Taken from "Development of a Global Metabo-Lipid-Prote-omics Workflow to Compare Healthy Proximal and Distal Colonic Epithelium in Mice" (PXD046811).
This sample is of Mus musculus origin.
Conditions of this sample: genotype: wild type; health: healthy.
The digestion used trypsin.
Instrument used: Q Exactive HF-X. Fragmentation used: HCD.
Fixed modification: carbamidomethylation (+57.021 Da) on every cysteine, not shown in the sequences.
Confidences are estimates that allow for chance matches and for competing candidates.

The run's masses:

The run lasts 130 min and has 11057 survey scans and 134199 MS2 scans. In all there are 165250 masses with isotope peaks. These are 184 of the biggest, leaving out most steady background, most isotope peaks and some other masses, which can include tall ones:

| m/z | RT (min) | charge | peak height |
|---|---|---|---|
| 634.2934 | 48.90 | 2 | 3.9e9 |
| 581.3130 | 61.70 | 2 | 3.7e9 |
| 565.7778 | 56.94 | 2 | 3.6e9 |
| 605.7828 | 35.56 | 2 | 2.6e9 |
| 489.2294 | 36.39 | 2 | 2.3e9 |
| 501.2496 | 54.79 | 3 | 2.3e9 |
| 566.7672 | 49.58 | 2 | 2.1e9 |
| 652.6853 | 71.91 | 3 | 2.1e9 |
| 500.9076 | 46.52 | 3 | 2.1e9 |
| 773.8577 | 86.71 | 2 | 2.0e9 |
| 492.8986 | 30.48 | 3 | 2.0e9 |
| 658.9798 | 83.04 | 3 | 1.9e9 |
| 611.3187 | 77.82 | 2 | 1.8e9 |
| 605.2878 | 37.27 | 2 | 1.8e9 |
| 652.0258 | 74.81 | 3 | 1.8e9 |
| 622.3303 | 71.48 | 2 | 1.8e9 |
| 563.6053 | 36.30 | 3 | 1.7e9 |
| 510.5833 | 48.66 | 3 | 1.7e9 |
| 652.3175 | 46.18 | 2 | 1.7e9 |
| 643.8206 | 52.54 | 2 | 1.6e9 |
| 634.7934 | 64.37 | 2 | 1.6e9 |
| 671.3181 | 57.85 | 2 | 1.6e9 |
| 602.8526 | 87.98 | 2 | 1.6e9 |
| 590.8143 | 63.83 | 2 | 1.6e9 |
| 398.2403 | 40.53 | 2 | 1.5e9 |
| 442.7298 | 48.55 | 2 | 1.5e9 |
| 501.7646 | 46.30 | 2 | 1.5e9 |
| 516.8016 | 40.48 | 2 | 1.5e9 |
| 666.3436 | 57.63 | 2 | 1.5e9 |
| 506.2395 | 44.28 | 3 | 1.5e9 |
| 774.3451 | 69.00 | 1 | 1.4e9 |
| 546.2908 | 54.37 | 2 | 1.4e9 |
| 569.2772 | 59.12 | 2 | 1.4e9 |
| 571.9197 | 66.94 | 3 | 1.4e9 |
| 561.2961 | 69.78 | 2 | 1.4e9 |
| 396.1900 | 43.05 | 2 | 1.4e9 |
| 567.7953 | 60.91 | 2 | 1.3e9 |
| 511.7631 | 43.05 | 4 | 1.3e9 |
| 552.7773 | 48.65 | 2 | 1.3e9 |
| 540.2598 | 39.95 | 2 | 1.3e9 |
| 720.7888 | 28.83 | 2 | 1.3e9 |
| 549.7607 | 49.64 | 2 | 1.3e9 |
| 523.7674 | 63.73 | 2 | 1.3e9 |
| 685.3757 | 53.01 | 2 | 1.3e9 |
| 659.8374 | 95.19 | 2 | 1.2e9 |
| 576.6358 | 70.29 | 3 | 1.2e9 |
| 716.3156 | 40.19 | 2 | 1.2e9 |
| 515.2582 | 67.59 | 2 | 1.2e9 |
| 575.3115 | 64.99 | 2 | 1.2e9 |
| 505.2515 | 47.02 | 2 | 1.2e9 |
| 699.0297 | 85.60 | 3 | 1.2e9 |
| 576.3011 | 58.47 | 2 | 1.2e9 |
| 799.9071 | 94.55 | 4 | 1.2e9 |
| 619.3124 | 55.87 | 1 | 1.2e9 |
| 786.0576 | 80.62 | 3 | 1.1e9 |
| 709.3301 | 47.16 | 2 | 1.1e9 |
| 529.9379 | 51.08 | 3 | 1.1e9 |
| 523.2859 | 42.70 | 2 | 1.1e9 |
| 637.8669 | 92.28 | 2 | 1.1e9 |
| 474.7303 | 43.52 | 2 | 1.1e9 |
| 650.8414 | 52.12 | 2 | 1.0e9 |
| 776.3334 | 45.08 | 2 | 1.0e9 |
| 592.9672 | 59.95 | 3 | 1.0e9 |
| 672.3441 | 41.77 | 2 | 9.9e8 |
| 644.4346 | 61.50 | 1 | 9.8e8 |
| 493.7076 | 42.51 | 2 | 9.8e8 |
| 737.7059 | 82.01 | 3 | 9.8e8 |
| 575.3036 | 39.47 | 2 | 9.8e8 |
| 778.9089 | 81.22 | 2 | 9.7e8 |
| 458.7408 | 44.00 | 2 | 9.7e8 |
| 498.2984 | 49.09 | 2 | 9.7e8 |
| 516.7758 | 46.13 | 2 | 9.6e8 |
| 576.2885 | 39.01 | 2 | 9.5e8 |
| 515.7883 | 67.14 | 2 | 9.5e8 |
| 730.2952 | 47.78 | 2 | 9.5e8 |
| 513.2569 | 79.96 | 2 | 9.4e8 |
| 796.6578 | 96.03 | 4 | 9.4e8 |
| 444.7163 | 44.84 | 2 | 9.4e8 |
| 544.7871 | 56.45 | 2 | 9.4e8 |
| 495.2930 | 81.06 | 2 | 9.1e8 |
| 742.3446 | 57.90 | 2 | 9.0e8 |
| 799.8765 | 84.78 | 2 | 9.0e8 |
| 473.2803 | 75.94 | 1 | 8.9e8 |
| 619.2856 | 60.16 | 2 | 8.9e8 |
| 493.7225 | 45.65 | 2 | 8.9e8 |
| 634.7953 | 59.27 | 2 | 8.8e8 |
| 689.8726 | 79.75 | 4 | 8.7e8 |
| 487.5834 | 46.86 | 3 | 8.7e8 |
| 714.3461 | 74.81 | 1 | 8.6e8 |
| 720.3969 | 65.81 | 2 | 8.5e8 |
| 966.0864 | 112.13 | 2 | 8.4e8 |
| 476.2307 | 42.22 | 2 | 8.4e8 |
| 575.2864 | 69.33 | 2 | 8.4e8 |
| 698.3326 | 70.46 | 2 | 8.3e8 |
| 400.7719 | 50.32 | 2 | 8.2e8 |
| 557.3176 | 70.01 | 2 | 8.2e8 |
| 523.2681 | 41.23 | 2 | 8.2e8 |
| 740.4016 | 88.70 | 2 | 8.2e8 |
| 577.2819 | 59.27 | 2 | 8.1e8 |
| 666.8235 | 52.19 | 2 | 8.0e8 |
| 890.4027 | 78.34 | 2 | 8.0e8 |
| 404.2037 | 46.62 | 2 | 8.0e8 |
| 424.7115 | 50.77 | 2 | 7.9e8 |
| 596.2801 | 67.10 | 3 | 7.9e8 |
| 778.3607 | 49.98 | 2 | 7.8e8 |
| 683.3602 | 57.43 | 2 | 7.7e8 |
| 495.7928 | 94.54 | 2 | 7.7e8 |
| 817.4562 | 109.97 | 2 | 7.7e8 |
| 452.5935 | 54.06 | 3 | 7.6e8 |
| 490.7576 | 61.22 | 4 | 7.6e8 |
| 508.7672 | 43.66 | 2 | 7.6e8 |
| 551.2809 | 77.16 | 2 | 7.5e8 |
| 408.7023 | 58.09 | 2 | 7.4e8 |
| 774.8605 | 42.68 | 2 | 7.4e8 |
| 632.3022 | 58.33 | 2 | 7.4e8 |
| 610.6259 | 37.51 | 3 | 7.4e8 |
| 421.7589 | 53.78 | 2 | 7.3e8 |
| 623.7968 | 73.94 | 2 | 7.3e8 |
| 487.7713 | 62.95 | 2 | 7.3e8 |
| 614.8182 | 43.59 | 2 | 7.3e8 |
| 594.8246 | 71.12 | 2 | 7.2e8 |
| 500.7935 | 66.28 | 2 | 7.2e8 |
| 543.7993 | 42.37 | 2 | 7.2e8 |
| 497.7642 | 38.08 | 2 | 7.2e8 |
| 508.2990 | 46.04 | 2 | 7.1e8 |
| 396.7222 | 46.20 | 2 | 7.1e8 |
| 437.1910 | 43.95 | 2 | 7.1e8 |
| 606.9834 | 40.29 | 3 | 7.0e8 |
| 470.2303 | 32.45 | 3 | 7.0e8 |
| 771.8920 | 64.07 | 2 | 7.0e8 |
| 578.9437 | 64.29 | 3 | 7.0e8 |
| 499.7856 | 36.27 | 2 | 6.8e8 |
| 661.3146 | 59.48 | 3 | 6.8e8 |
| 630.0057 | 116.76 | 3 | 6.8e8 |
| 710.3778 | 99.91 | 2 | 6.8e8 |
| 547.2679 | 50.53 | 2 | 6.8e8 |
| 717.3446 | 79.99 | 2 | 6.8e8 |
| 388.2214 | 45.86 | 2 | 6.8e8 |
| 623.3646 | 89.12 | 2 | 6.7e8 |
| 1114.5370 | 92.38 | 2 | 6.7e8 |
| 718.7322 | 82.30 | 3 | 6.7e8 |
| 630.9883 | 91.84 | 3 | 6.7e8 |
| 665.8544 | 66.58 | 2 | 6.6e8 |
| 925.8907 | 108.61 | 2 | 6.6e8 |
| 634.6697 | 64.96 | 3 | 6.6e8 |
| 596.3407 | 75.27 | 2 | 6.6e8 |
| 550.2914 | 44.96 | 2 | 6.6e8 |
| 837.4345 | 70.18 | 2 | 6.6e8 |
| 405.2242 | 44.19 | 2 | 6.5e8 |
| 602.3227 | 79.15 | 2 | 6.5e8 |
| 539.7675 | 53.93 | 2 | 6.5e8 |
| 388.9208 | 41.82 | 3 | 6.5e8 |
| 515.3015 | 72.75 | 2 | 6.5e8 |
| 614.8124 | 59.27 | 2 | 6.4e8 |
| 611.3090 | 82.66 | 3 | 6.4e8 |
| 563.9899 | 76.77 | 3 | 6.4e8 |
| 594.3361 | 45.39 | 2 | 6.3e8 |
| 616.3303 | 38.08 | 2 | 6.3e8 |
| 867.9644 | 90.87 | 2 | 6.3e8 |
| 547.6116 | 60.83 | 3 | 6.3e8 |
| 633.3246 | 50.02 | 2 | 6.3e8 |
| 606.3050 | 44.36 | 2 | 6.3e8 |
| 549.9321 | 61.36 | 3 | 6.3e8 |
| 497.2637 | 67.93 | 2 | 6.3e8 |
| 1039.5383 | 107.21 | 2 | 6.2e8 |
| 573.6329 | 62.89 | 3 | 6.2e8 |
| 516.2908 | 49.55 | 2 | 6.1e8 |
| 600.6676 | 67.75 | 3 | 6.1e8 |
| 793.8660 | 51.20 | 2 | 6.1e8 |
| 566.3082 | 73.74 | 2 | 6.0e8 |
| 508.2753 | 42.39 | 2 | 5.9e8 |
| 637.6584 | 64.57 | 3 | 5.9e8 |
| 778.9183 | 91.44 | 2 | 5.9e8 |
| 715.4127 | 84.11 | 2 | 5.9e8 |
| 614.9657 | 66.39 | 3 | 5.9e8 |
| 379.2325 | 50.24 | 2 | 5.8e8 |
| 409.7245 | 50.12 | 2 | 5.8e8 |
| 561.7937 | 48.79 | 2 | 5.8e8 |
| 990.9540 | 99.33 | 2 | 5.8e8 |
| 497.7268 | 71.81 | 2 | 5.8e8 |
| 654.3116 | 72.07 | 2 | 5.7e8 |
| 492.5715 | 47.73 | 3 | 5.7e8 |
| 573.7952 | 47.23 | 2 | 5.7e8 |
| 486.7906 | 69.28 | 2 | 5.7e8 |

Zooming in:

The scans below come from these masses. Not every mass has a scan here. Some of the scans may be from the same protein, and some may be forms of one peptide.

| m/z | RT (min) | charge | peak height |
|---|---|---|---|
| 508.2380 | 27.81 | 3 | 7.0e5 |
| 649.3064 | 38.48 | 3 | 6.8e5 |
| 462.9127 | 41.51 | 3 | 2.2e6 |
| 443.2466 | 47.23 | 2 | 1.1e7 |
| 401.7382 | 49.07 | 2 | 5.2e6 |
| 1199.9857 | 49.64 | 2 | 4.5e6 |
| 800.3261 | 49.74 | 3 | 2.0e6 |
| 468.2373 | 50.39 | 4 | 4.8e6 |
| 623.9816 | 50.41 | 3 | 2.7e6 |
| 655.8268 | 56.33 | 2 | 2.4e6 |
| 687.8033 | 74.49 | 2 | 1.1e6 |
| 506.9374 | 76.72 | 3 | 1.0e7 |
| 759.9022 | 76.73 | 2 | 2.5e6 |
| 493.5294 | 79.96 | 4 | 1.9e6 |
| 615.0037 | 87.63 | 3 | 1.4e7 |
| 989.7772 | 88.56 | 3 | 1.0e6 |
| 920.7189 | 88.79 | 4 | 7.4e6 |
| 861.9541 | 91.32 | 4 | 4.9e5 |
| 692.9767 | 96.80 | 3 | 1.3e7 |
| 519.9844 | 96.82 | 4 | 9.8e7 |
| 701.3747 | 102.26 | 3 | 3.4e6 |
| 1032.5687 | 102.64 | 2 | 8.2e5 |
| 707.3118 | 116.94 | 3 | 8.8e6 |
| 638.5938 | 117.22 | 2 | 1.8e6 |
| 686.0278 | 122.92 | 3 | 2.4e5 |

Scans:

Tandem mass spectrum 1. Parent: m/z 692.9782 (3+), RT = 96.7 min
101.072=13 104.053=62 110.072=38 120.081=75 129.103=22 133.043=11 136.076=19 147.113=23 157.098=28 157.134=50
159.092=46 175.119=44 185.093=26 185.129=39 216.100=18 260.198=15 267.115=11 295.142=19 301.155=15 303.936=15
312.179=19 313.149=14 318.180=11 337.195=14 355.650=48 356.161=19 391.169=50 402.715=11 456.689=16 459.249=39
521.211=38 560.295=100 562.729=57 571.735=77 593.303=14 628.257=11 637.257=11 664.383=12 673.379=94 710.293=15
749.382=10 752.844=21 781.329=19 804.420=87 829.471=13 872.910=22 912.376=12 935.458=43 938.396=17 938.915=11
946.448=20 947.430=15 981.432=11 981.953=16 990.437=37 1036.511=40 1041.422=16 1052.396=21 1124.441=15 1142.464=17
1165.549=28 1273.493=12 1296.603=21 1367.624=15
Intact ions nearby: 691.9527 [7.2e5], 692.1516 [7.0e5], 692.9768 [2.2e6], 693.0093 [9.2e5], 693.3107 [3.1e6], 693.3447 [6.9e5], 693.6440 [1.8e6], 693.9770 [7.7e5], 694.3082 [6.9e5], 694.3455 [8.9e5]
Peak assignments: 175.119: y1; 312.179: y2; 459.249: y3; 560.295: y4; 673.379: y5; 337.195: y5++; 804.420: y6; 402.715: y6++; 935.458: y7; 1036.511: y8; 1165.549: y9; 1296.603: y10; 1367.624: y11; 752.844: y12++; 990.437: y16++; 185.093: b2; 313.149: b3; 710.293: b6; 355.650: b6++; 781.329: b7; 391.169: b7++; 912.376: b8; 456.689: b8++; 1041.422: b9; 521.211: b9++; 1142.464: b10; 571.735: b10++; 1273.493: b11; 637.257: b11++; 938.396: y15-NH3++; 981.432: y16-H2O++; 295.142: b3-H2O; 1124.441: b10-H2O; 562.729: b10-H2O++; 628.257: b11-H2O++; 157.098: a2; 216.100: internal-SQ; 101.072: imm(Q); 104.053: imm(M); 110.072: imm(H); 120.081: imm(F)
Proposed peptide: PSQMEHAMETMMLTFHR (confidence 0.99)
From: Protein S100-A10 (S100a10, P08207)

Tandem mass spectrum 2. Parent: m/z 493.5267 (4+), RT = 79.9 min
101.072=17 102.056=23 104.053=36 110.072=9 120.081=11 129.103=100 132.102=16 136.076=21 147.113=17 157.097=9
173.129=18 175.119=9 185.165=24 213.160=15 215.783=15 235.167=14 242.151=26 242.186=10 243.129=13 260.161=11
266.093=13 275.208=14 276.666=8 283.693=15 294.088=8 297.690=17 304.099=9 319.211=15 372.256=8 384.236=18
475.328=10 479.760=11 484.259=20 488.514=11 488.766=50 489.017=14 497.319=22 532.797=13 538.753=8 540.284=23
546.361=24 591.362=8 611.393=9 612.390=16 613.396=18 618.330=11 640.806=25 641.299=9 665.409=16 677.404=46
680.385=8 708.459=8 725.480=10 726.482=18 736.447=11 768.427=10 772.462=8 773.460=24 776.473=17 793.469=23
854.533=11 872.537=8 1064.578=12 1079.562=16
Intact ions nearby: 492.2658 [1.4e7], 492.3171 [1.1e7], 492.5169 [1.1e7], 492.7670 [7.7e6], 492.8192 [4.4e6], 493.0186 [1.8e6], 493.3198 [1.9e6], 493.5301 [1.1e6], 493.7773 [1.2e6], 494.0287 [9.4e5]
Peak assignments: 147.113: y1; 275.208: y2; 475.328: y4; 546.361: y5; 677.404: y6; 776.473: y7; 1079.562: y10; 540.284: y10++; 618.330: y12++; 384.236: b3; 497.319: b4; 297.690: b5++; 665.409: b6; 736.447: b7; 793.469: b8; 1064.578: b11; 532.797: b11++; 129.103: y1-H2O; 304.099: internal-GDM; 104.053: imm(M)
Proposed peptide: LNRLPAAGVGDMVMATVKK (confidence 0.99)
From: Large ribosomal subunit protein uL14 (Rpl23, P62830)

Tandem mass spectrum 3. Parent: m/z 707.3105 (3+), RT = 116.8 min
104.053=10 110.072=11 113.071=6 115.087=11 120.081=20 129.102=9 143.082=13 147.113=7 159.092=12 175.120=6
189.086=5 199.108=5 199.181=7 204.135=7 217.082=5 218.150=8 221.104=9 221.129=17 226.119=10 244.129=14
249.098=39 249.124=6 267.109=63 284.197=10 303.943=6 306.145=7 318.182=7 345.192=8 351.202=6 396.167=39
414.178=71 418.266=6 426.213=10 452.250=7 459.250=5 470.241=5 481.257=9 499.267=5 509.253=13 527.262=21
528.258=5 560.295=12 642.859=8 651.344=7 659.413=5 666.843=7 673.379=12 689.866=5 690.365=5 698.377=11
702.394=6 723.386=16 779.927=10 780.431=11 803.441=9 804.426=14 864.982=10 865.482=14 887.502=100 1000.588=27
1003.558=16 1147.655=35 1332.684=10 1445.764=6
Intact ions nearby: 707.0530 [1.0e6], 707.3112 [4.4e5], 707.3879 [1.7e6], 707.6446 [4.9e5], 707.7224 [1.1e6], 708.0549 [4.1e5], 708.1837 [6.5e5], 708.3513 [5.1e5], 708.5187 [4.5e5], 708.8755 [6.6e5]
Peak assignments: no ion series assigned
Proposed peptide: unknown

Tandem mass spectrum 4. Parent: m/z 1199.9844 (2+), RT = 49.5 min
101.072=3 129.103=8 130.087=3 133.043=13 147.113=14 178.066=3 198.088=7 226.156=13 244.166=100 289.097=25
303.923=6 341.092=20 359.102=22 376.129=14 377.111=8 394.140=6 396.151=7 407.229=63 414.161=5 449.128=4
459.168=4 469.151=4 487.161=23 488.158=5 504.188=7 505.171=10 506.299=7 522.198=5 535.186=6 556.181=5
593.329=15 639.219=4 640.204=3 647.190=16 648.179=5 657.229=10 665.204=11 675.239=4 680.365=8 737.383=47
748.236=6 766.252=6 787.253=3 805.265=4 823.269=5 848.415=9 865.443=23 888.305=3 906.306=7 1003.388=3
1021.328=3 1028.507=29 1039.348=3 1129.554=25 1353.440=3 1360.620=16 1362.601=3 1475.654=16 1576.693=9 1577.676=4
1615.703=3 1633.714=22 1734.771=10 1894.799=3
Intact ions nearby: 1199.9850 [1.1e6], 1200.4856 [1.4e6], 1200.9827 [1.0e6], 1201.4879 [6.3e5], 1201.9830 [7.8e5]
Peak assignments: 147.113: y1; 244.166: y2; 407.229: y3; 506.299: y4; 593.329: y5; 680.365: y6; 737.383: y7; 865.443: y8; 1028.507: y9; 1129.554: y10; 1360.620: y12; 1475.654: y13; 1576.693: y14; 1633.714: y15; 1734.771: y16; 1894.799: y17; 377.111: b3; 505.171: b4; 665.204: b5; 766.252: b6; 823.269: b7; 1039.348: b9; 129.103: y1-H2O; 130.087: y1-NH3; 226.156: y2-H2O; 848.415: y8-NH3; 1615.703: y15-H2O; 359.102: b3-H2O; 487.161: b4-H2O; 647.190: b5-H2O; 648.179: b5-NH3; 748.236: b6-H2O; 805.265: b7-H2O; 906.306: b8-H2O; 1021.328: b9-H2O; 1353.440: b12-H2O; 289.097: internal-CQ; 376.129: internal-SCQ; 449.128: internal-CQC; 101.072: imm(Q); 133.043: imm(C(cam))
Proposed peptide: ESCQCTGTDCATYQGSSVYPK (confidence 0.99)
From: Tetraspanin-8 (Tspan8, Q8R3G9)

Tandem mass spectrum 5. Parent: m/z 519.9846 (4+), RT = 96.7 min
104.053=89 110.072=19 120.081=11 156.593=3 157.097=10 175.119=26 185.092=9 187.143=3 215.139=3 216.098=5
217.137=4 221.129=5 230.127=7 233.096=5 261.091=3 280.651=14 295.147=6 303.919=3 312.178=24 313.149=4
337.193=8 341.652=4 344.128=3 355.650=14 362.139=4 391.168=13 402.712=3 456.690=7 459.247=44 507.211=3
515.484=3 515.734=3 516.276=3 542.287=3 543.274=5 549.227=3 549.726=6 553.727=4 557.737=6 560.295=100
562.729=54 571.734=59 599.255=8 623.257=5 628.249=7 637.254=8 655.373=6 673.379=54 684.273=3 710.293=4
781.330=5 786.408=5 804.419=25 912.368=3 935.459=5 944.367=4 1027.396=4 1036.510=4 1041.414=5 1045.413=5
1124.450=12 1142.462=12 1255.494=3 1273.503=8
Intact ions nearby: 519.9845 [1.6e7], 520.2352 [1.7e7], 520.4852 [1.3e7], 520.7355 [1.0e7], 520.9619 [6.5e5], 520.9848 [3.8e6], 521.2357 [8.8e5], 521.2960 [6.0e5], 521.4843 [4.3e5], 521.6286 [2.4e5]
Same neutral mass as scan 1, at another charge and at about the same time. Shared peaks include scan 1's y3, y4, y5, y5++, y6, y6++, y7 and y8.
Peak assignments: 175.119: y1; 312.178: y2; 156.593: y2++; 459.247: y3; 230.127: y3++; 560.295: y4; 280.651: y4++; 673.379: y5; 337.193: y5++; 804.419: y6; 402.712: y6++; 935.459: y7; 1036.510: y8; 185.092: b2; 313.149: b3; 710.293: b6; 355.650: b6++; 781.330: b7; 391.168: b7++; 912.368: b8; 456.690: b8++; 1041.414: b9; 1142.462: b10; 571.734: b10++; 1273.503: b11; 637.254: b11++; 542.287: y4-H2O; 543.274: y4-NH3; 655.373: y5-H2O; 786.408: y6-H2O; 1124.450: b10-H2O; 562.729: b10-H2O++; 1255.494: b11-H2O; 628.249: b11-H2O++; 157.097: a2; 515.484: precursor-H2O++++; 187.143: internal-LT-CO; 215.139: internal-LT; 216.098: internal-SQ; 233.096: internal-TM; 261.091: internal-ME; 344.128: internal-MET-H2O; 362.139: internal-MET; 104.053: imm(M); 110.072: imm(H); 120.081: imm(F); 515.734: precursor-H2O++++ isotope
Proposed peptide: PSQMEHAMETMMLTFHR (confidence 0.99)
From: Protein S100-A10 (S100a10, P08207)

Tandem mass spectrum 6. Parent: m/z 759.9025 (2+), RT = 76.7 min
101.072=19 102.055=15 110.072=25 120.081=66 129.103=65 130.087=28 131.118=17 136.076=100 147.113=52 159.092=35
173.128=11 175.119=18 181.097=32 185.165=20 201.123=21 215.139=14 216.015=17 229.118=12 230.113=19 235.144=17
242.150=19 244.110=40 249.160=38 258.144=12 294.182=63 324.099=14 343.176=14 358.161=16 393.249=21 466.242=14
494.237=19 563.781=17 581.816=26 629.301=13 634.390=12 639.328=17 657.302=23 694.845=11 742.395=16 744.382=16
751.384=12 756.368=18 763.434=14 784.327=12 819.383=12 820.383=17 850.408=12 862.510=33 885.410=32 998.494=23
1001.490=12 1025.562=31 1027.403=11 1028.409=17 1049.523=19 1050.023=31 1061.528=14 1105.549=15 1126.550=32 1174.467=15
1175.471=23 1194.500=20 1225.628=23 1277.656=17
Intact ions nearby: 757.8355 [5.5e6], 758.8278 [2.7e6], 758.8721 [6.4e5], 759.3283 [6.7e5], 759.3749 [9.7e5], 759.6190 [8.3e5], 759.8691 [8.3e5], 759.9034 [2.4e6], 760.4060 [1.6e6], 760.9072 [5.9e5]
Peak assignments: 147.113: y1; 294.182: y2; 393.249: y3; 634.390: y5; 763.434: y6; 862.510: y7; 1025.562: y8; 581.816: y9++; 1277.656: y10; 639.328: y10++; 242.150: b2; 494.237: b4; 657.302: b5; 756.368: b6; 885.410: b7; 998.494: b8; 1126.550: b9; 563.781: b9++; 1225.628: b10; 129.103: y1-H2O; 130.087: y1-NH3; 694.845: y11-NH3++; 466.242: a4; 629.301: a5; 751.384: precursor-NH3++; 201.123: internal-VE-CO; 229.118: internal-VE; 101.072: imm(Q); 102.055: imm(E); 110.072: imm(H); 120.081: imm(F); 136.076: imm(Y)
Proposed peptide: LQDHYVELQVFK (confidence 0.99)
From: Cell surface glycoprotein MUC18 (Mcam, Q8R2Y2)

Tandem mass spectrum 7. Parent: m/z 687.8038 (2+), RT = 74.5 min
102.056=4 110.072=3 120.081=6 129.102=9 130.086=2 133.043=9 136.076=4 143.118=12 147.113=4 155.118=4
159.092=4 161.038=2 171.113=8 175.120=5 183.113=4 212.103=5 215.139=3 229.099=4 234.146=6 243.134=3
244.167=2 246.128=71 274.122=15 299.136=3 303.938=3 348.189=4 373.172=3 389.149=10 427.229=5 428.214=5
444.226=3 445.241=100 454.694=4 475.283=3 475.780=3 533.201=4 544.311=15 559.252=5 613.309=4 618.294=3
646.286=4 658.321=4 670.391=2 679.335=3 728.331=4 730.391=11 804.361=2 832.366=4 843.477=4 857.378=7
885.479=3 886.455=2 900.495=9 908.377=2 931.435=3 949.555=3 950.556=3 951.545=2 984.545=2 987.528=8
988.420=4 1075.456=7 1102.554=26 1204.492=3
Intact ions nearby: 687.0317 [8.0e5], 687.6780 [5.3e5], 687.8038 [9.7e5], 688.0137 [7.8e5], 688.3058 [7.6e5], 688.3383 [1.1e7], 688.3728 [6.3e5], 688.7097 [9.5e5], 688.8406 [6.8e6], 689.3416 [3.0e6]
Peak assignments: 175.120: y1; 613.309: y4; 728.331: y5; 857.378: y6; 988.420: y7; 1075.456: y8; 1204.492: y9; 171.113: b2; 143.118: a2; 102.056: imm(E); 120.081: imm(F); 136.076: imm(Y)
Proposed peptide: GLESMEDYQFR (confidence 0.90)
From: Myeloid cell nuclear differentiation antigen-like protein (Mndal, D0QMC3)

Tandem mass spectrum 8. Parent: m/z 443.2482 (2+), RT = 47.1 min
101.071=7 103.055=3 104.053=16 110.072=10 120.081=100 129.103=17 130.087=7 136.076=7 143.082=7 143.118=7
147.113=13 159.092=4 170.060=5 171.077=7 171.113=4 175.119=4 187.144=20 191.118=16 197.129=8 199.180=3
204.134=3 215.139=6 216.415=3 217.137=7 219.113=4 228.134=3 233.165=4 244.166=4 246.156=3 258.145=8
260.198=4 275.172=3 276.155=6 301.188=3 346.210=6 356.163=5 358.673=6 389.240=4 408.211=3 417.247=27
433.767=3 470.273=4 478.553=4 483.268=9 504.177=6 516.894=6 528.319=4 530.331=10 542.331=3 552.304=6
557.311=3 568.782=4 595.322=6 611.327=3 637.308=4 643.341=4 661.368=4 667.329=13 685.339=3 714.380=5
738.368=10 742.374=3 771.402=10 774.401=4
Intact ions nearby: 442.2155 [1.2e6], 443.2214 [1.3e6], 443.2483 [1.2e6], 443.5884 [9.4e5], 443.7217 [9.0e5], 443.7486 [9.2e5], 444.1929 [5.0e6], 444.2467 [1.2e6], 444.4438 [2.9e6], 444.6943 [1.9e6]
Peak assignments: no ion series assigned
Proposed peptide: unknown

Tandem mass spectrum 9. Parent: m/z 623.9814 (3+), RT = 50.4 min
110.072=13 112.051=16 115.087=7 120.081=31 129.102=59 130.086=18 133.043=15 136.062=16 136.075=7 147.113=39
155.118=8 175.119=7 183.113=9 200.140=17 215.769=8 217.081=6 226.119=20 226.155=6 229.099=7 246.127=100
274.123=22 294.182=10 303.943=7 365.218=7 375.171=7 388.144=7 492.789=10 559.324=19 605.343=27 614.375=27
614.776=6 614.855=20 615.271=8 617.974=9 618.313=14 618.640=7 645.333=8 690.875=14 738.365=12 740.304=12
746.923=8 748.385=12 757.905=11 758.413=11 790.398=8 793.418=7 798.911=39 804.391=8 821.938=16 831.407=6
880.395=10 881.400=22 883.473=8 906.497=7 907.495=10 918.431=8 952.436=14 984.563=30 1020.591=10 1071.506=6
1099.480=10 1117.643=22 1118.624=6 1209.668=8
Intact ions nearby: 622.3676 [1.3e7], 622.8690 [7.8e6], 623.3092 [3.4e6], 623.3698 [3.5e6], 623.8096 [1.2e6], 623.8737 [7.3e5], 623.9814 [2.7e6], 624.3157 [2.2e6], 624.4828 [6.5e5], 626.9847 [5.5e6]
Peak assignments: 147.113: y1; 984.563: y8; 492.789: y8++; 1209.668: y10; 605.343: y10++; 690.875: y12++; 748.385: y13++; 798.911: y14++; 274.123: b2; 375.171: b3; 129.102: y1-H2O; 130.086: y1-NH3; 790.398: y14-NH3++; 740.304: b7-H2O; 133.043: a1; 246.127: a2; 617.974: precursor-H2O+++; 618.313: precursor-NH3+++; 217.081: internal-TD; 226.119: internal-PQ; 388.144: internal-TDGN; 110.072: imm(H); 120.081: imm(F)
Proposed peptide: CLTDGNPQPHFTINKK (confidence 0.90)
From: Cell surface glycoprotein MUC18 (Mcam, Q8R2Y2)

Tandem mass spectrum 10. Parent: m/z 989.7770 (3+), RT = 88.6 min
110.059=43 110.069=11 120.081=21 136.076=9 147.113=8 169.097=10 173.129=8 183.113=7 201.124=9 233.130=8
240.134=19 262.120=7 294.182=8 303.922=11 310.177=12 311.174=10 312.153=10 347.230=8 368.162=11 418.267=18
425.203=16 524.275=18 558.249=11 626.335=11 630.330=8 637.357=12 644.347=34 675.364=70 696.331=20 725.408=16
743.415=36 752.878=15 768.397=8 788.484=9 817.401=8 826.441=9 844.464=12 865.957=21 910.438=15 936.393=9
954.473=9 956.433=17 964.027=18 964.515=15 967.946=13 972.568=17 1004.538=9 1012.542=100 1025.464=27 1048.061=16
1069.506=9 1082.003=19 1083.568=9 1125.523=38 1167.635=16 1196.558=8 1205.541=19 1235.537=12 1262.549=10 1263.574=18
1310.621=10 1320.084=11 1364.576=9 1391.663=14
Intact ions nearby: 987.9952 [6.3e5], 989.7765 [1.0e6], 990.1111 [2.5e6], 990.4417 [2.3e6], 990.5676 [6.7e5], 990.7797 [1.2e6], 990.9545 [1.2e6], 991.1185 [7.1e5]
Peak assignments: 147.113: y1; 956.433: y9; 1069.506: y10; 1263.574: y12; 1391.663: y14; 696.331: y14++; 752.878: y15++; 817.401: y16++; 910.438: y17++; 967.946: y18++; 1025.464: y19++; 1082.003: y20++; 1125.523: y21++; 1205.541: y22++; 1262.549: y23++; 201.124: b2; 558.249: b5; 183.113: b2-H2O; 312.153: b3-H2O; 173.129: a2; 110.069: imm(H); 120.081: imm(F)
Proposed peptide: LSENNCSLDDWEIGAGHLSSSAFNSEK (confidence 0.99)
From: LIM domain and actin-binding protein 1 (Lima1, Q9ERG0)

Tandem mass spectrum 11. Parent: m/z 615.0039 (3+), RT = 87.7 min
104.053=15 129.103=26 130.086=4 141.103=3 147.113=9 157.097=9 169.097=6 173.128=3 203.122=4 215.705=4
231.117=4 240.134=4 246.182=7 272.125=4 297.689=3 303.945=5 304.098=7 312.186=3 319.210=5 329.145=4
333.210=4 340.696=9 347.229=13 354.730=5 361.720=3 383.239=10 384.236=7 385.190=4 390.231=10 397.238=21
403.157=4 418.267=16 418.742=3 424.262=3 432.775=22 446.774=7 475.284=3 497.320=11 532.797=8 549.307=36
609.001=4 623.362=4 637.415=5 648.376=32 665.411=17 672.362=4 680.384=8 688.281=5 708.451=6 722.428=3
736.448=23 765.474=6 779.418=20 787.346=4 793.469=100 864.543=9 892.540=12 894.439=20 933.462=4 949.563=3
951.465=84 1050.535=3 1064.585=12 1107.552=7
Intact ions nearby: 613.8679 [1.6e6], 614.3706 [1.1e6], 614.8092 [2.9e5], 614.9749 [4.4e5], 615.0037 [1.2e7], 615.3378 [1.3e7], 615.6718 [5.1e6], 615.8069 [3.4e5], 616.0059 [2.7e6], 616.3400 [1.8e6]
Against scan 2, this peptide measures about 128.09 Da lighter. Recurring here: scan 2's b4, b5++, b6, b7, b8, b11, b11++ and y1. Shifted by that mass: scan 2's y5 to 418.267 (y4 here), y6 to 549.307 (y5 here), y7 to 648.376 (y6 here), y10 to 951.465 (y9 here).
Peak assignments: 147.113: y1; 246.182: y2; 347.229: y3; 418.267: y4; 549.307: y5; 648.376: y6; 779.418: y7; 894.439: y8; 951.465: y9; 1050.535: y10; 1107.552: y11; 384.236: b3; 497.320: b4; 297.689: b5++; 665.411: b6; 333.210: b6++; 736.448: b7; 793.469: b8; 397.238: b8++; 892.540: b9; 446.774: b9++; 949.563: b10; 475.284: b10++; 1064.585: b11; 532.797: b11++; 129.103: y1-H2O; 130.086: y1-NH3; 933.462: y9-H2O; 637.415: a6; 708.451: a7; 765.474: a8; 864.543: a9; 609.001: precursor-H2O+++; 141.103: internal-PA-CO; 157.097: internal-GV; 169.097: internal-PA; 203.122: internal-MV-CO; 231.117: internal-MV; 240.134: internal-PAA; 272.125: internal-VGD; 304.098: internal-GDM; 329.145: internal-GVGD; 104.053: imm(M)
Proposed peptide: LNRLPAAGVGDMVMATVK (confidence 0.99)
From: Large ribosomal subunit protein uL14 (Rpl23, P62830)

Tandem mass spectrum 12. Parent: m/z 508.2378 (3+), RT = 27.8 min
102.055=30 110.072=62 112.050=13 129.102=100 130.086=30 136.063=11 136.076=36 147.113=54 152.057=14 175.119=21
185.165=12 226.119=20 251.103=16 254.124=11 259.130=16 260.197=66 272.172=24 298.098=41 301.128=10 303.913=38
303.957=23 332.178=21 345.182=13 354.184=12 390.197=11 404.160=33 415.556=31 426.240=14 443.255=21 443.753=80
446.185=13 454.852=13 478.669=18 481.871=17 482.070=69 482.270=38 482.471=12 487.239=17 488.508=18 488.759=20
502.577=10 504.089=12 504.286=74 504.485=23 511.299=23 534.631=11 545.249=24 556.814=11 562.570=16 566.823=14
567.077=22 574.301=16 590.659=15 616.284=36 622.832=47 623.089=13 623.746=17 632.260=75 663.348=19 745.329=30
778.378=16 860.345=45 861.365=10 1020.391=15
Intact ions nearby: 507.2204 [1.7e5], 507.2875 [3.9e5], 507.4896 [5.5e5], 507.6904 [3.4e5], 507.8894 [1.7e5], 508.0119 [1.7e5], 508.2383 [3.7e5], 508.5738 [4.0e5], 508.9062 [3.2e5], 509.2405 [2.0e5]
Peak assignments: 147.113: y1; 260.197: y2; 663.348: y5; 332.178: y5++; 778.378: y6; 446.185: b3; 545.249: b4; 616.284: b5; 745.329: b6; 860.345: b7; 1020.391: b8; 632.260: b10++; 129.102: y1-H2O; 130.086: y1-NH3; 623.746: b10-NH3++; 404.160: internal-N(deam)CK; 102.055: imm(E)
Proposed peptide: CREVAEN(deam)CKDIK (confidence 0.99)
From: Isocitrate dehydrogenase [NAD] subunit alpha, mitochondrial (Idh3a, Q9D6R2)

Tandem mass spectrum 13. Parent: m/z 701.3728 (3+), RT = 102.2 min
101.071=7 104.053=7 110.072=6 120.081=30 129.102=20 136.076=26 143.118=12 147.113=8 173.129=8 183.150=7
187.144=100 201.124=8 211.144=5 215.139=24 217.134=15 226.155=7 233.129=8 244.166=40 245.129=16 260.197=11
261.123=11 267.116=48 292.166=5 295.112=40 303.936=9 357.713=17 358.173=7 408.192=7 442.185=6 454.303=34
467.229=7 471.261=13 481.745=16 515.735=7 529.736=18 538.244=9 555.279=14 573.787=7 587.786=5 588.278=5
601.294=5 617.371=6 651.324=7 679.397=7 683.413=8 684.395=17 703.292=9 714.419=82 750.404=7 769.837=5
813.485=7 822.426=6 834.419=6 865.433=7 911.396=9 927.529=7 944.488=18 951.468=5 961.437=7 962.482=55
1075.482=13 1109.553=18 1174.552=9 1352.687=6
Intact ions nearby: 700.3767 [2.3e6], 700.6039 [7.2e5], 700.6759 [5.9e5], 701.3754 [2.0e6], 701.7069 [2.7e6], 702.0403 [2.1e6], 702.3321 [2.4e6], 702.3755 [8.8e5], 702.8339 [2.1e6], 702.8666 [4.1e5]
Peak assignments: 147.113: y1; 244.166: y2; 454.303: y4; 617.371: y5; 714.419: y6; 357.713: y6++; 813.485: y7; 927.529: y8; 1352.687: y11; 822.426: y13++; 944.488: y15++; 215.139: b2; 129.102: y1-H2O; 226.155: y2-H2O; 187.144: a2; 183.150: internal-LP-CO; 211.144: internal-LP; 217.134: internal-PF-CO; 233.129: internal-PY-CO; 245.129: internal-PF; 261.123: internal-PY; 292.166: internal-YK; 358.173: internal-PYP; 408.192: internal-PFY; 471.261: internal-PYPL; 120.081: imm(F); 136.076: imm(Y)
Proposed peptide: TLPFYKDYFNVPYPLPK (confidence 0.99)
From: Puromycin-sensitive aminopeptidase (Npepps, Q11011)
Likely also present: MYFPDVEFDIK, 2+, precursor 702.33. Ions: 260.197: y2; 295.112: b2; 750.404: y6; 865.433: y7; 962.482: y8; 1109.553: y9

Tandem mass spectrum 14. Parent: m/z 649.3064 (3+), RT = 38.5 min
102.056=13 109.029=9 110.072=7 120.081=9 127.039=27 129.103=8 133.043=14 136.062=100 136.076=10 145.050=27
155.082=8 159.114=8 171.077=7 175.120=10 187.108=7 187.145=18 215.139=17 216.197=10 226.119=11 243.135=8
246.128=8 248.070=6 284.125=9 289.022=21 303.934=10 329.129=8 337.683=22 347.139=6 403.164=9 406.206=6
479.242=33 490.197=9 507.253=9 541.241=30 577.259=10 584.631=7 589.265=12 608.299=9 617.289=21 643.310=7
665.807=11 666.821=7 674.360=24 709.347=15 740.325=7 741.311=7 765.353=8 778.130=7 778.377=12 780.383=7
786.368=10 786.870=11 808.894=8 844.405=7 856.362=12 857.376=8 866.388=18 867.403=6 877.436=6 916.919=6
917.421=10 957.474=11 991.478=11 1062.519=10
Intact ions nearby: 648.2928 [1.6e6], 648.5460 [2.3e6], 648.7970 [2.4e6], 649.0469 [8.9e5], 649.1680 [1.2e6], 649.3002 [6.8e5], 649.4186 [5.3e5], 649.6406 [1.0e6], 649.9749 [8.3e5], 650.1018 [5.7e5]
Peak assignments: 175.120: y1; 406.206: y4; 507.253: y5; 608.299: y6; 709.347: y7; 780.383: y8; 877.436: y9; 991.478: y11; 1062.519: y12; 786.368: y17++; 866.388: y18++; 916.919: y19++; 215.139: b2; 917.421: y10-NH3; 857.376: y18-H2O++; 187.145: a2; 643.310: precursor-H2O+++; 226.119: internal-GPA; 110.072: imm(H); 133.043: imm(C(cam)); 786.870: y17++ isotope
Proposed peptide: LTCGDSHLAGGPATTTSGSR (confidence 0.99)
From: Sex comb on midleg-like protein 4 (Scml4, Q80VG1)

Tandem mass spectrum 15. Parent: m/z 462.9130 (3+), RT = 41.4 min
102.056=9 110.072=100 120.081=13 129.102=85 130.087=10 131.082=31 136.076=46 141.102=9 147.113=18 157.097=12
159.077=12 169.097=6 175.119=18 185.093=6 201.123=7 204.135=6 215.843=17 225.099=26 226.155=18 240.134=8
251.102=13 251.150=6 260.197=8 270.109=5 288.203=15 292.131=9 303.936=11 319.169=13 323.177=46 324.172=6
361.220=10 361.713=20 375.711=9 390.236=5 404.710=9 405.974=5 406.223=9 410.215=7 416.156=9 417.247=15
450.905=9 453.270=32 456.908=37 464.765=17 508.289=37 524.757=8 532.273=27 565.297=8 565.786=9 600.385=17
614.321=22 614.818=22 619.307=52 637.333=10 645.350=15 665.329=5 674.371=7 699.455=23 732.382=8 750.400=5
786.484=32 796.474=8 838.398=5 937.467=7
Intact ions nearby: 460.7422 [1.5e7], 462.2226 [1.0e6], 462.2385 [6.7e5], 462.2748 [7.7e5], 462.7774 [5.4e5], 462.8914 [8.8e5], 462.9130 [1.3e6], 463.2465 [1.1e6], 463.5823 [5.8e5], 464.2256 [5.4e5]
Peak assignments: 175.119: y1; 288.203: y2; 417.247: y3; 532.273: y4; 619.307: y5; 732.382: y6; 565.297: y10++; 240.134: b2-H2O; 637.333: b6-H2O; 319.169: b6-H2O++; 375.711: b7-H2O++; 102.056: a1; 456.908: precursor-H2O+++; 270.109: internal-PGD
Proposed peptide: EKKPGDLSDELR (confidence 0.99)
From: Splicing factor 3B subunit 2 (Sf3b2, Q3UJB0)
Likely also present: DYHFVSR, 2+, precursor 462.22. Ions: 361.220: y3; 416.156: b3; 508.289: y4; 645.350: y5

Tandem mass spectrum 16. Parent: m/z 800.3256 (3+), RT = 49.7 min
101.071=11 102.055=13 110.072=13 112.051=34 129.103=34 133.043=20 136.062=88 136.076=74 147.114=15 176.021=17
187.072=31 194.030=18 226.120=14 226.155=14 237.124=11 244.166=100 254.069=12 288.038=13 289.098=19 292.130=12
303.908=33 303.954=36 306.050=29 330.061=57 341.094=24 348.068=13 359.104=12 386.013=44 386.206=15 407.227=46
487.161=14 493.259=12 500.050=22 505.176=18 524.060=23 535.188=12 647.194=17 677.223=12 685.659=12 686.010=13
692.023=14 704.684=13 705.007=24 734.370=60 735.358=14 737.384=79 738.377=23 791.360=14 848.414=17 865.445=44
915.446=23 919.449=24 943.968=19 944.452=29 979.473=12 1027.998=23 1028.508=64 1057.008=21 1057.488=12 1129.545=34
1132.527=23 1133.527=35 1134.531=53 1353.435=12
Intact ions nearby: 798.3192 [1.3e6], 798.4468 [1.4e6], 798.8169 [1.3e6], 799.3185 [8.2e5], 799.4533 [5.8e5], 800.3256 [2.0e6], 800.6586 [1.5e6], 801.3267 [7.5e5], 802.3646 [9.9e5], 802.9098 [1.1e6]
The same neutral mass as scan 4, in a different charge state and at about the same time. Shared peaks include scan 4's b4, y1, y2, y3, y7, y8, y9 and y10.
Peak assignments: 147.114: y1; 244.166: y2; 407.227: y3; 737.384: y7; 865.445: y8; 1028.508: y9; 1129.545: y10; 505.176: b4; 129.103: y1-H2O; 226.155: y2-H2O; 848.414: y8-NH3; 359.104: b3-H2O; 487.161: b4-H2O; 647.194: b5-H2O; 1353.435: b12-H2O; 102.055: a1; 101.071: imm(Q); 133.043: imm(C(cam)); 136.076: imm(Y)
Proposed peptide: ESCQCTGTDCATYQGSSVYPK (confidence 0.90)
From: Tetraspanin-8 (Tspan8, Q8R3G9)

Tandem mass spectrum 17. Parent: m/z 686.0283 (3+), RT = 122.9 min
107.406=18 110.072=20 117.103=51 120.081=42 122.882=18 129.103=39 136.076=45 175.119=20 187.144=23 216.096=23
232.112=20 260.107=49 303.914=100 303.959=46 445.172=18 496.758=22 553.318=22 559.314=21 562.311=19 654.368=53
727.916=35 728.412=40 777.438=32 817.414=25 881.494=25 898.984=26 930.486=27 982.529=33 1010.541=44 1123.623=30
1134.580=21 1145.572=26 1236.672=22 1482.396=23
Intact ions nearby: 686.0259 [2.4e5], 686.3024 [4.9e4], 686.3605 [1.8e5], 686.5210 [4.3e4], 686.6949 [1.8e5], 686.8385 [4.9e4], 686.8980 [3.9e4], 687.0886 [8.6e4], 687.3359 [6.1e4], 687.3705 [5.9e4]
Peak assignments: 175.119: y1; 553.318: y4; 654.368: y5; 881.494: y7; 1010.541: y8; 1123.623: y9; 562.311: y9++; 727.916: y12++; 777.438: y13++; 898.984: y15++; 260.107: b2; 496.758: y8-H2O++; 232.112: a2; 110.072: imm(H); 120.081: imm(F); 728.412: y12++ isotope
Proposed peptide: VCDQVFALIENLTHQIR (confidence 0.99)
From: Inositol hexakisphosphate and diphosphoinositol-pentakisphosphate kinase 1 (Ppip5k1, A2ARP1)

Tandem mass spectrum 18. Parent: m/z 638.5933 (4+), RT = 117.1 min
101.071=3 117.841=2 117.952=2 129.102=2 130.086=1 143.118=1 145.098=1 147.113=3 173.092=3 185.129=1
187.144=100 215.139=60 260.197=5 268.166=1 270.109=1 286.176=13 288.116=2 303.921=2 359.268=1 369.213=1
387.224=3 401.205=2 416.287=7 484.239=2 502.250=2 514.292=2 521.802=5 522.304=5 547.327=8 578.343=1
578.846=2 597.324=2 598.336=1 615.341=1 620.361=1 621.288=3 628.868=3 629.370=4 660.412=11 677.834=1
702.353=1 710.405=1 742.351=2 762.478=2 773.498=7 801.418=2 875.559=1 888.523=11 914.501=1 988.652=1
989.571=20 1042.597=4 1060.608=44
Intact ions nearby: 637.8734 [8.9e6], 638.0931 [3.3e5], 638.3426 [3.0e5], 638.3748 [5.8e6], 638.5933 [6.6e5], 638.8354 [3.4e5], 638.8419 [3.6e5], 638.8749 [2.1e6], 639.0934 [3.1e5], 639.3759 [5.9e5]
Peak assignments: 147.113: y1; 260.197: y2; 187.144: y3++; 762.478: y6; 914.501: b8; 514.292: b9++; 801.418: b14++; 129.102: y1-H2O; 130.086: y1-NH3
Proposed peptide: VVTKPPYEITETGWGEFEIIIK selected as M+2 (confidence 0.90)
From: YEATS domain-containing protein 4 (Yeats4, Q9CR11)

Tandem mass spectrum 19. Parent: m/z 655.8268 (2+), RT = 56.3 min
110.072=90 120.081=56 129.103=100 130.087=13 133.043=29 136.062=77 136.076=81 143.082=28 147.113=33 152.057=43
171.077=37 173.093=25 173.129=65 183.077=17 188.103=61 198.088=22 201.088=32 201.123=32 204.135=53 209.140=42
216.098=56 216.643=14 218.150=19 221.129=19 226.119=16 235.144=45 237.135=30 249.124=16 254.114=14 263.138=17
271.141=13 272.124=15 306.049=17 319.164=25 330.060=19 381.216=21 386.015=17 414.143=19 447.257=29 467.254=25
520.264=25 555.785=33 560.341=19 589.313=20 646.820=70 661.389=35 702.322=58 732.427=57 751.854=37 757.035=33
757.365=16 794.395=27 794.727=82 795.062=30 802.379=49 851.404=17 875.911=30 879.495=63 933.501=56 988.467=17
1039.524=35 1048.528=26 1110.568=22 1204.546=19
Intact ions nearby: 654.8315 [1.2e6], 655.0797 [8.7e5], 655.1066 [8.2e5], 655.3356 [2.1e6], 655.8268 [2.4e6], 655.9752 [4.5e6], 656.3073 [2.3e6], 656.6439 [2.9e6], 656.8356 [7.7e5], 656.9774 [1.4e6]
Peak assignments: 147.113: y1; 204.135: y2; 319.164: y3; 447.257: y4; 560.341: y5; 661.389: y6; 732.427: y7; 879.495: y8; 1039.524: y9; 520.264: y9++; 1110.568: y10; 555.785: y10++; 201.088: b2; 272.124: b3; 129.103: y1-H2O; 130.087: y1-NH3; 183.077: b2-H2O; 254.114: b3-H2O; 414.143: b4-H2O; 173.093: a2; 646.820: precursor-H2O++; 120.081: imm(F); 133.043: imm(C(cam))
Proposed peptide: EAACFATIKDGK (confidence 0.99)
From: Isocitrate dehydrogenase [NAD] subunit alpha, mitochondrial (Idh3a, Q9D6R2)

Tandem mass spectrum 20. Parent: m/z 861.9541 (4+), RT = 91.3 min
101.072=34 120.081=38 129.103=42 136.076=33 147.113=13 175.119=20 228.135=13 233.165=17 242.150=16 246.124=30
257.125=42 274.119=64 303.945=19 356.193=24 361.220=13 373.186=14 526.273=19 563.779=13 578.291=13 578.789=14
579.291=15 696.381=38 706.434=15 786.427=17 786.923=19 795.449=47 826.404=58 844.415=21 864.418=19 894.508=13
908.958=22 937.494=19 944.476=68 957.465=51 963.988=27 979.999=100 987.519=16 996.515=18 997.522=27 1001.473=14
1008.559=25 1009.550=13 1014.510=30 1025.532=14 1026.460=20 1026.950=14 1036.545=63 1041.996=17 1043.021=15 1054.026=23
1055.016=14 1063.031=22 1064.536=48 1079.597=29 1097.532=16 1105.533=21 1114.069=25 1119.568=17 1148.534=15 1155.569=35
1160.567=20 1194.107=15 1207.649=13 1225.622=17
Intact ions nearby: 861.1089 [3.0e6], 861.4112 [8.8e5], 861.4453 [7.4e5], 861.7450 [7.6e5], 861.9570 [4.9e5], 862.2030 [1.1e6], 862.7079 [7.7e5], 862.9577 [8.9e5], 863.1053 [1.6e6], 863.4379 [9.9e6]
Relative to scan 6, the neutral mass is about 1926.00 Da heavier. Shared peaks include scan 6's b2, b9++ and b10.
Peak assignments: 175.119: y1; 526.273: y4; 696.381: y6; 795.449: y7; 894.508: y8; 1008.559: y9; 1079.597: y10; 1207.649: y11; 937.494: y17++; 242.150: b2; 563.779: b9++; 1225.622: b10; 963.988: b16++; 1063.031: b18++; 1119.568: b19++; 1054.026: b18-H2O++; 101.072: imm(Q); 120.081: imm(F); 136.076: imm(Y)
Proposed peptide: LQDHYVELQVFKAPEEPTIQANVVGIHVDR (confidence 0.90)
From: Cell surface glycoprotein MUC18 (Mcam, Q8R2Y2)

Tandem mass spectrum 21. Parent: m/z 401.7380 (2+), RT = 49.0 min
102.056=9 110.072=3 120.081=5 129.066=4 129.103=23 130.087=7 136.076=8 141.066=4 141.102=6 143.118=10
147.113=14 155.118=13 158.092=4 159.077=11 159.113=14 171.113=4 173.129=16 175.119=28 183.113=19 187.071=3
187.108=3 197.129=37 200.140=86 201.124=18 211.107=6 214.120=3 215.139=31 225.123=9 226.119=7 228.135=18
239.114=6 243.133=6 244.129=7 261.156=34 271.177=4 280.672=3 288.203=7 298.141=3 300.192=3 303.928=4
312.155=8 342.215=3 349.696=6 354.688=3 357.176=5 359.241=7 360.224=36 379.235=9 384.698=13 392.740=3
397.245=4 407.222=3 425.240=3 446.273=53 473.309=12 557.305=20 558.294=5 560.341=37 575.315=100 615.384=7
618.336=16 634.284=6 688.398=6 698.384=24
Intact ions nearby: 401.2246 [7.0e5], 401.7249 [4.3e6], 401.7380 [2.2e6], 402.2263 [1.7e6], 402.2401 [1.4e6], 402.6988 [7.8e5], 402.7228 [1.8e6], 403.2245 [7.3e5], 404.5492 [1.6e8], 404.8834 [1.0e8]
Peak assignments: 147.113: y1; 261.156: y2; 360.224: y3; 473.309: y4; 560.341: y5; 280.672: y5++; 243.133: b2; 129.103: y1-H2O; 130.087: y1-NH3; 244.129: y2-NH3; 342.215: y3-H2O; 225.123: b2-H2O; 312.155: b3-H2O; 425.240: b4-H2O; 102.056: a1; 215.139: a2; 300.192: internal-SLV
Proposed peptide: ELSLVNK (confidence 0.98)
From: LIM domain and actin-binding protein 1 (Lima1, Q9ERG0)

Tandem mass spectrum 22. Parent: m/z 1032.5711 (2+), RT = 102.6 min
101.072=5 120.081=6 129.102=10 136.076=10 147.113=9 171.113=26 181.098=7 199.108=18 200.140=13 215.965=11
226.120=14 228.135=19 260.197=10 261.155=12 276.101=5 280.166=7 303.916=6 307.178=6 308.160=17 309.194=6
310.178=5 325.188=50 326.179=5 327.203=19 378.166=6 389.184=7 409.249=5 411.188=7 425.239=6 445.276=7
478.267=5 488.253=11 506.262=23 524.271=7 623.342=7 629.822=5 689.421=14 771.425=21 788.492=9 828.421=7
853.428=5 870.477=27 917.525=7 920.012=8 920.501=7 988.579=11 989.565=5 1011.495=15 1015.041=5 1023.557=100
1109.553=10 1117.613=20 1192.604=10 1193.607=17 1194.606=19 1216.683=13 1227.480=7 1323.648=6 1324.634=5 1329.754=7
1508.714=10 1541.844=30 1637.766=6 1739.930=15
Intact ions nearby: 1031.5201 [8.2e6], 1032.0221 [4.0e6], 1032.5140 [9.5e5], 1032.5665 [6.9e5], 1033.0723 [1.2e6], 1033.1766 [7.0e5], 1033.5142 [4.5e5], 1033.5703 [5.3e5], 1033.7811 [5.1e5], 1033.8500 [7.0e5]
Peak assignments: 147.113: y1; 260.197: y2; 689.421: y7; 788.492: y8; 917.525: y9; 988.579: y10; 1117.613: y11; 1216.683: y12; 1329.754: y13; 1541.844: y15; 771.425: y15++; 1739.930: y17; 870.477: y17++; 920.012: y18++; 226.120: b2; 325.188: b3; 129.102: y1-H2O; 307.178: b3-H2O; 308.160: b3-NH3; 506.262: b5-NH3; 101.072: a1; 1023.557: precursor-H2O++; 171.113: internal-PT-CO; 181.098: internal-PT-H2O; 199.108: internal-PT; 411.188: internal-PTPD; 425.239: internal-PDLV; 524.271: internal-PTPDL; 623.342: internal-PTPDLV
Proposed peptide: QPVPTPDLVEAEVGSTALLK (confidence 0.99)
From: Cell surface glycoprotein MUC18 (Mcam, Q8R2Y2)

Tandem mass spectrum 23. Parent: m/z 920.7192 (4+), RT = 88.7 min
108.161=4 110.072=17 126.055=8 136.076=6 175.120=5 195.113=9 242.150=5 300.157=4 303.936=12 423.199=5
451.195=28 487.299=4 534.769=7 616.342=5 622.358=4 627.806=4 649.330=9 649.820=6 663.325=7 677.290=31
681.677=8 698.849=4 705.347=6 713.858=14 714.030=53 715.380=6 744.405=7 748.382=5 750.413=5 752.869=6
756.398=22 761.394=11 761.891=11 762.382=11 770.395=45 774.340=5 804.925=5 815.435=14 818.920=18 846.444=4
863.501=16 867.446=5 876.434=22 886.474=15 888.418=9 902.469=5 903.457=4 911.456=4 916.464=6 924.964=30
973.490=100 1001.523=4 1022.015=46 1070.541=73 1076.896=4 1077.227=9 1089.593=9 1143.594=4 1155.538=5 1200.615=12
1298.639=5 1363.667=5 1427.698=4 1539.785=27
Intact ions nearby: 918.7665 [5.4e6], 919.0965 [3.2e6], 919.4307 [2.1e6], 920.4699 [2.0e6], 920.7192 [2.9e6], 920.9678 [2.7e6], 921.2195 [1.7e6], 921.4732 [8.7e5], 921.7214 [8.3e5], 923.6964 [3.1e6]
Peak assignments: 175.120: y1; 487.299: y4; 616.342: y5; 744.405: y6; 815.435: y7; 886.474: y8; 1143.594: y10; 1200.615: y11; 1363.667: y12; 876.434: y16++; 924.964: y17++; 973.490: y18++; 649.330: y18+++; 1022.015: y19++; 681.677: y19+++; 1070.541: y20++; 714.030: y20+++; 1427.698: b13; 916.464: b17++; 300.157: y5-NH3++; 705.347: b13-H2O++; 761.891: b14-H2O++; 762.382: b14-NH3++; 195.113: internal-PP; 242.150: internal-LQ; 110.072: imm(H); 136.076: imm(Y)
Proposed peptide: AAEHPEPPK(carb)GELQLPPPPPPGHYGAWAAQELQAR (confidence 0.30); else (carb)-AAEHPEPPKGELQLPPPPPPGHYGAWAAQELQAR (confidence 0.30); else other (confidence 0.40)
From: Splicing factor 3B subunit 2 (Sf3b2, Q3UJB0), if the peptide is right

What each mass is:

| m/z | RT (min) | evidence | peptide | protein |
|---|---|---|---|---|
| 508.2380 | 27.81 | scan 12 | CREVAEN(deam)CKDIK | Idh3a |
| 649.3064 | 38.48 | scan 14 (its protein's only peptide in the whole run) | LTCGDSHLAGGPATTTSGSR | Scml4 (rests on one peptide) |
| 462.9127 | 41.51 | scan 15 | EKKPGDLSDELR | Sf3b2 |
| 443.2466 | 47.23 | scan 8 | unlabelled | - |
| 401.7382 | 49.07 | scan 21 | ELSLVNK | Lima1 |
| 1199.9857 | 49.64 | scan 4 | ESCQCTGTDCATYQGSSVYPK | Tspan8 |
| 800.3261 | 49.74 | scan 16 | ESCQCTGTDCATYQGSSVYPK | Tspan8 |
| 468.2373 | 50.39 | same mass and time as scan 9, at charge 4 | CLTDGNPQPHFTINKK | Mcam |
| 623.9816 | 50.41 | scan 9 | CLTDGNPQPHFTINKK | Mcam |
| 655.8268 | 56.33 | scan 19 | EAACFATIKDGK | Idh3a |
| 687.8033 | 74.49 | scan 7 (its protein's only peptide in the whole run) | GLESMEDYQFR | Mndal (rests on one peptide) |
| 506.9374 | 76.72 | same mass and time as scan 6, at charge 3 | LQDHYVELQVFK | Mcam |
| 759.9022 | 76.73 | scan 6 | LQDHYVELQVFK | Mcam |
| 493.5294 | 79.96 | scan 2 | LNRLPAAGVGDMVMATVKK | Rpl23 |
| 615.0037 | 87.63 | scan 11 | LNRLPAAGVGDMVMATVK | Rpl23 |
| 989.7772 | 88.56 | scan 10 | LSENNCSLDDWEIGAGHLSSSAFNSEK | Lima1 |
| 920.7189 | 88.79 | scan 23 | AAEHPEPPK(carb)GELQLPPPPPPGHYGAWAAQELQAR (only a guess) | Sf3b2, if the peptide is right |
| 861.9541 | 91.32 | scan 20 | LQDHYVELQVFKAPEEPTIQANVVGIHVDR | Mcam |
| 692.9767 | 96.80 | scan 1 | PSQMEHAMETMMLTFHR | S100a10 |
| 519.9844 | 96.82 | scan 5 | PSQMEHAMETMMLTFHR | S100a10 |
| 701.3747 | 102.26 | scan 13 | TLPFYKDYFNVPYPLPK | Npepps |
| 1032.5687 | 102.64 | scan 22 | QPVPTPDLVEAEVGSTALLK | Mcam |
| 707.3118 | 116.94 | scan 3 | unlabelled | - |
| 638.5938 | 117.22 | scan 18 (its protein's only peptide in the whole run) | VVTKPPYEITETGWGEFEIIIK selected as M+2 | Yeats4 (rests on one peptide) |
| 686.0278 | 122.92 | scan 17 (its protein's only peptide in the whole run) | VCDQVFALIENLTHQIR | Ppip5k1 (rests on one peptide) |

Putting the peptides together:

- Scans 2 and 11: 2 peptides of Large ribosomal subunit protein uL14 (Rpl23, P62830). These scans cover residues 49-67 of its 140 residues.
- Scans 6, 9, 20 and 22: 4 peptides of Cell surface glycoprotein MUC18 (Mcam, Q8R2Y2). These scans cover residues 30-49, 125-154 and 274-289 of its 648 residues.
- Scans 10 and 21: 2 peptides of LIM domain and actin-binding protein 1 (Lima1, Q9ERG0). These scans cover residues 22-28 and 224-250 of its 753 residues.
- Scans 12 and 19: 2 peptides of Isocitrate dehydrogenase [NAD] subunit alpha, mitochondrial (Idh3a, Q9D6R2). These scans cover residues 215-226 and 328-339 of its 366 residues.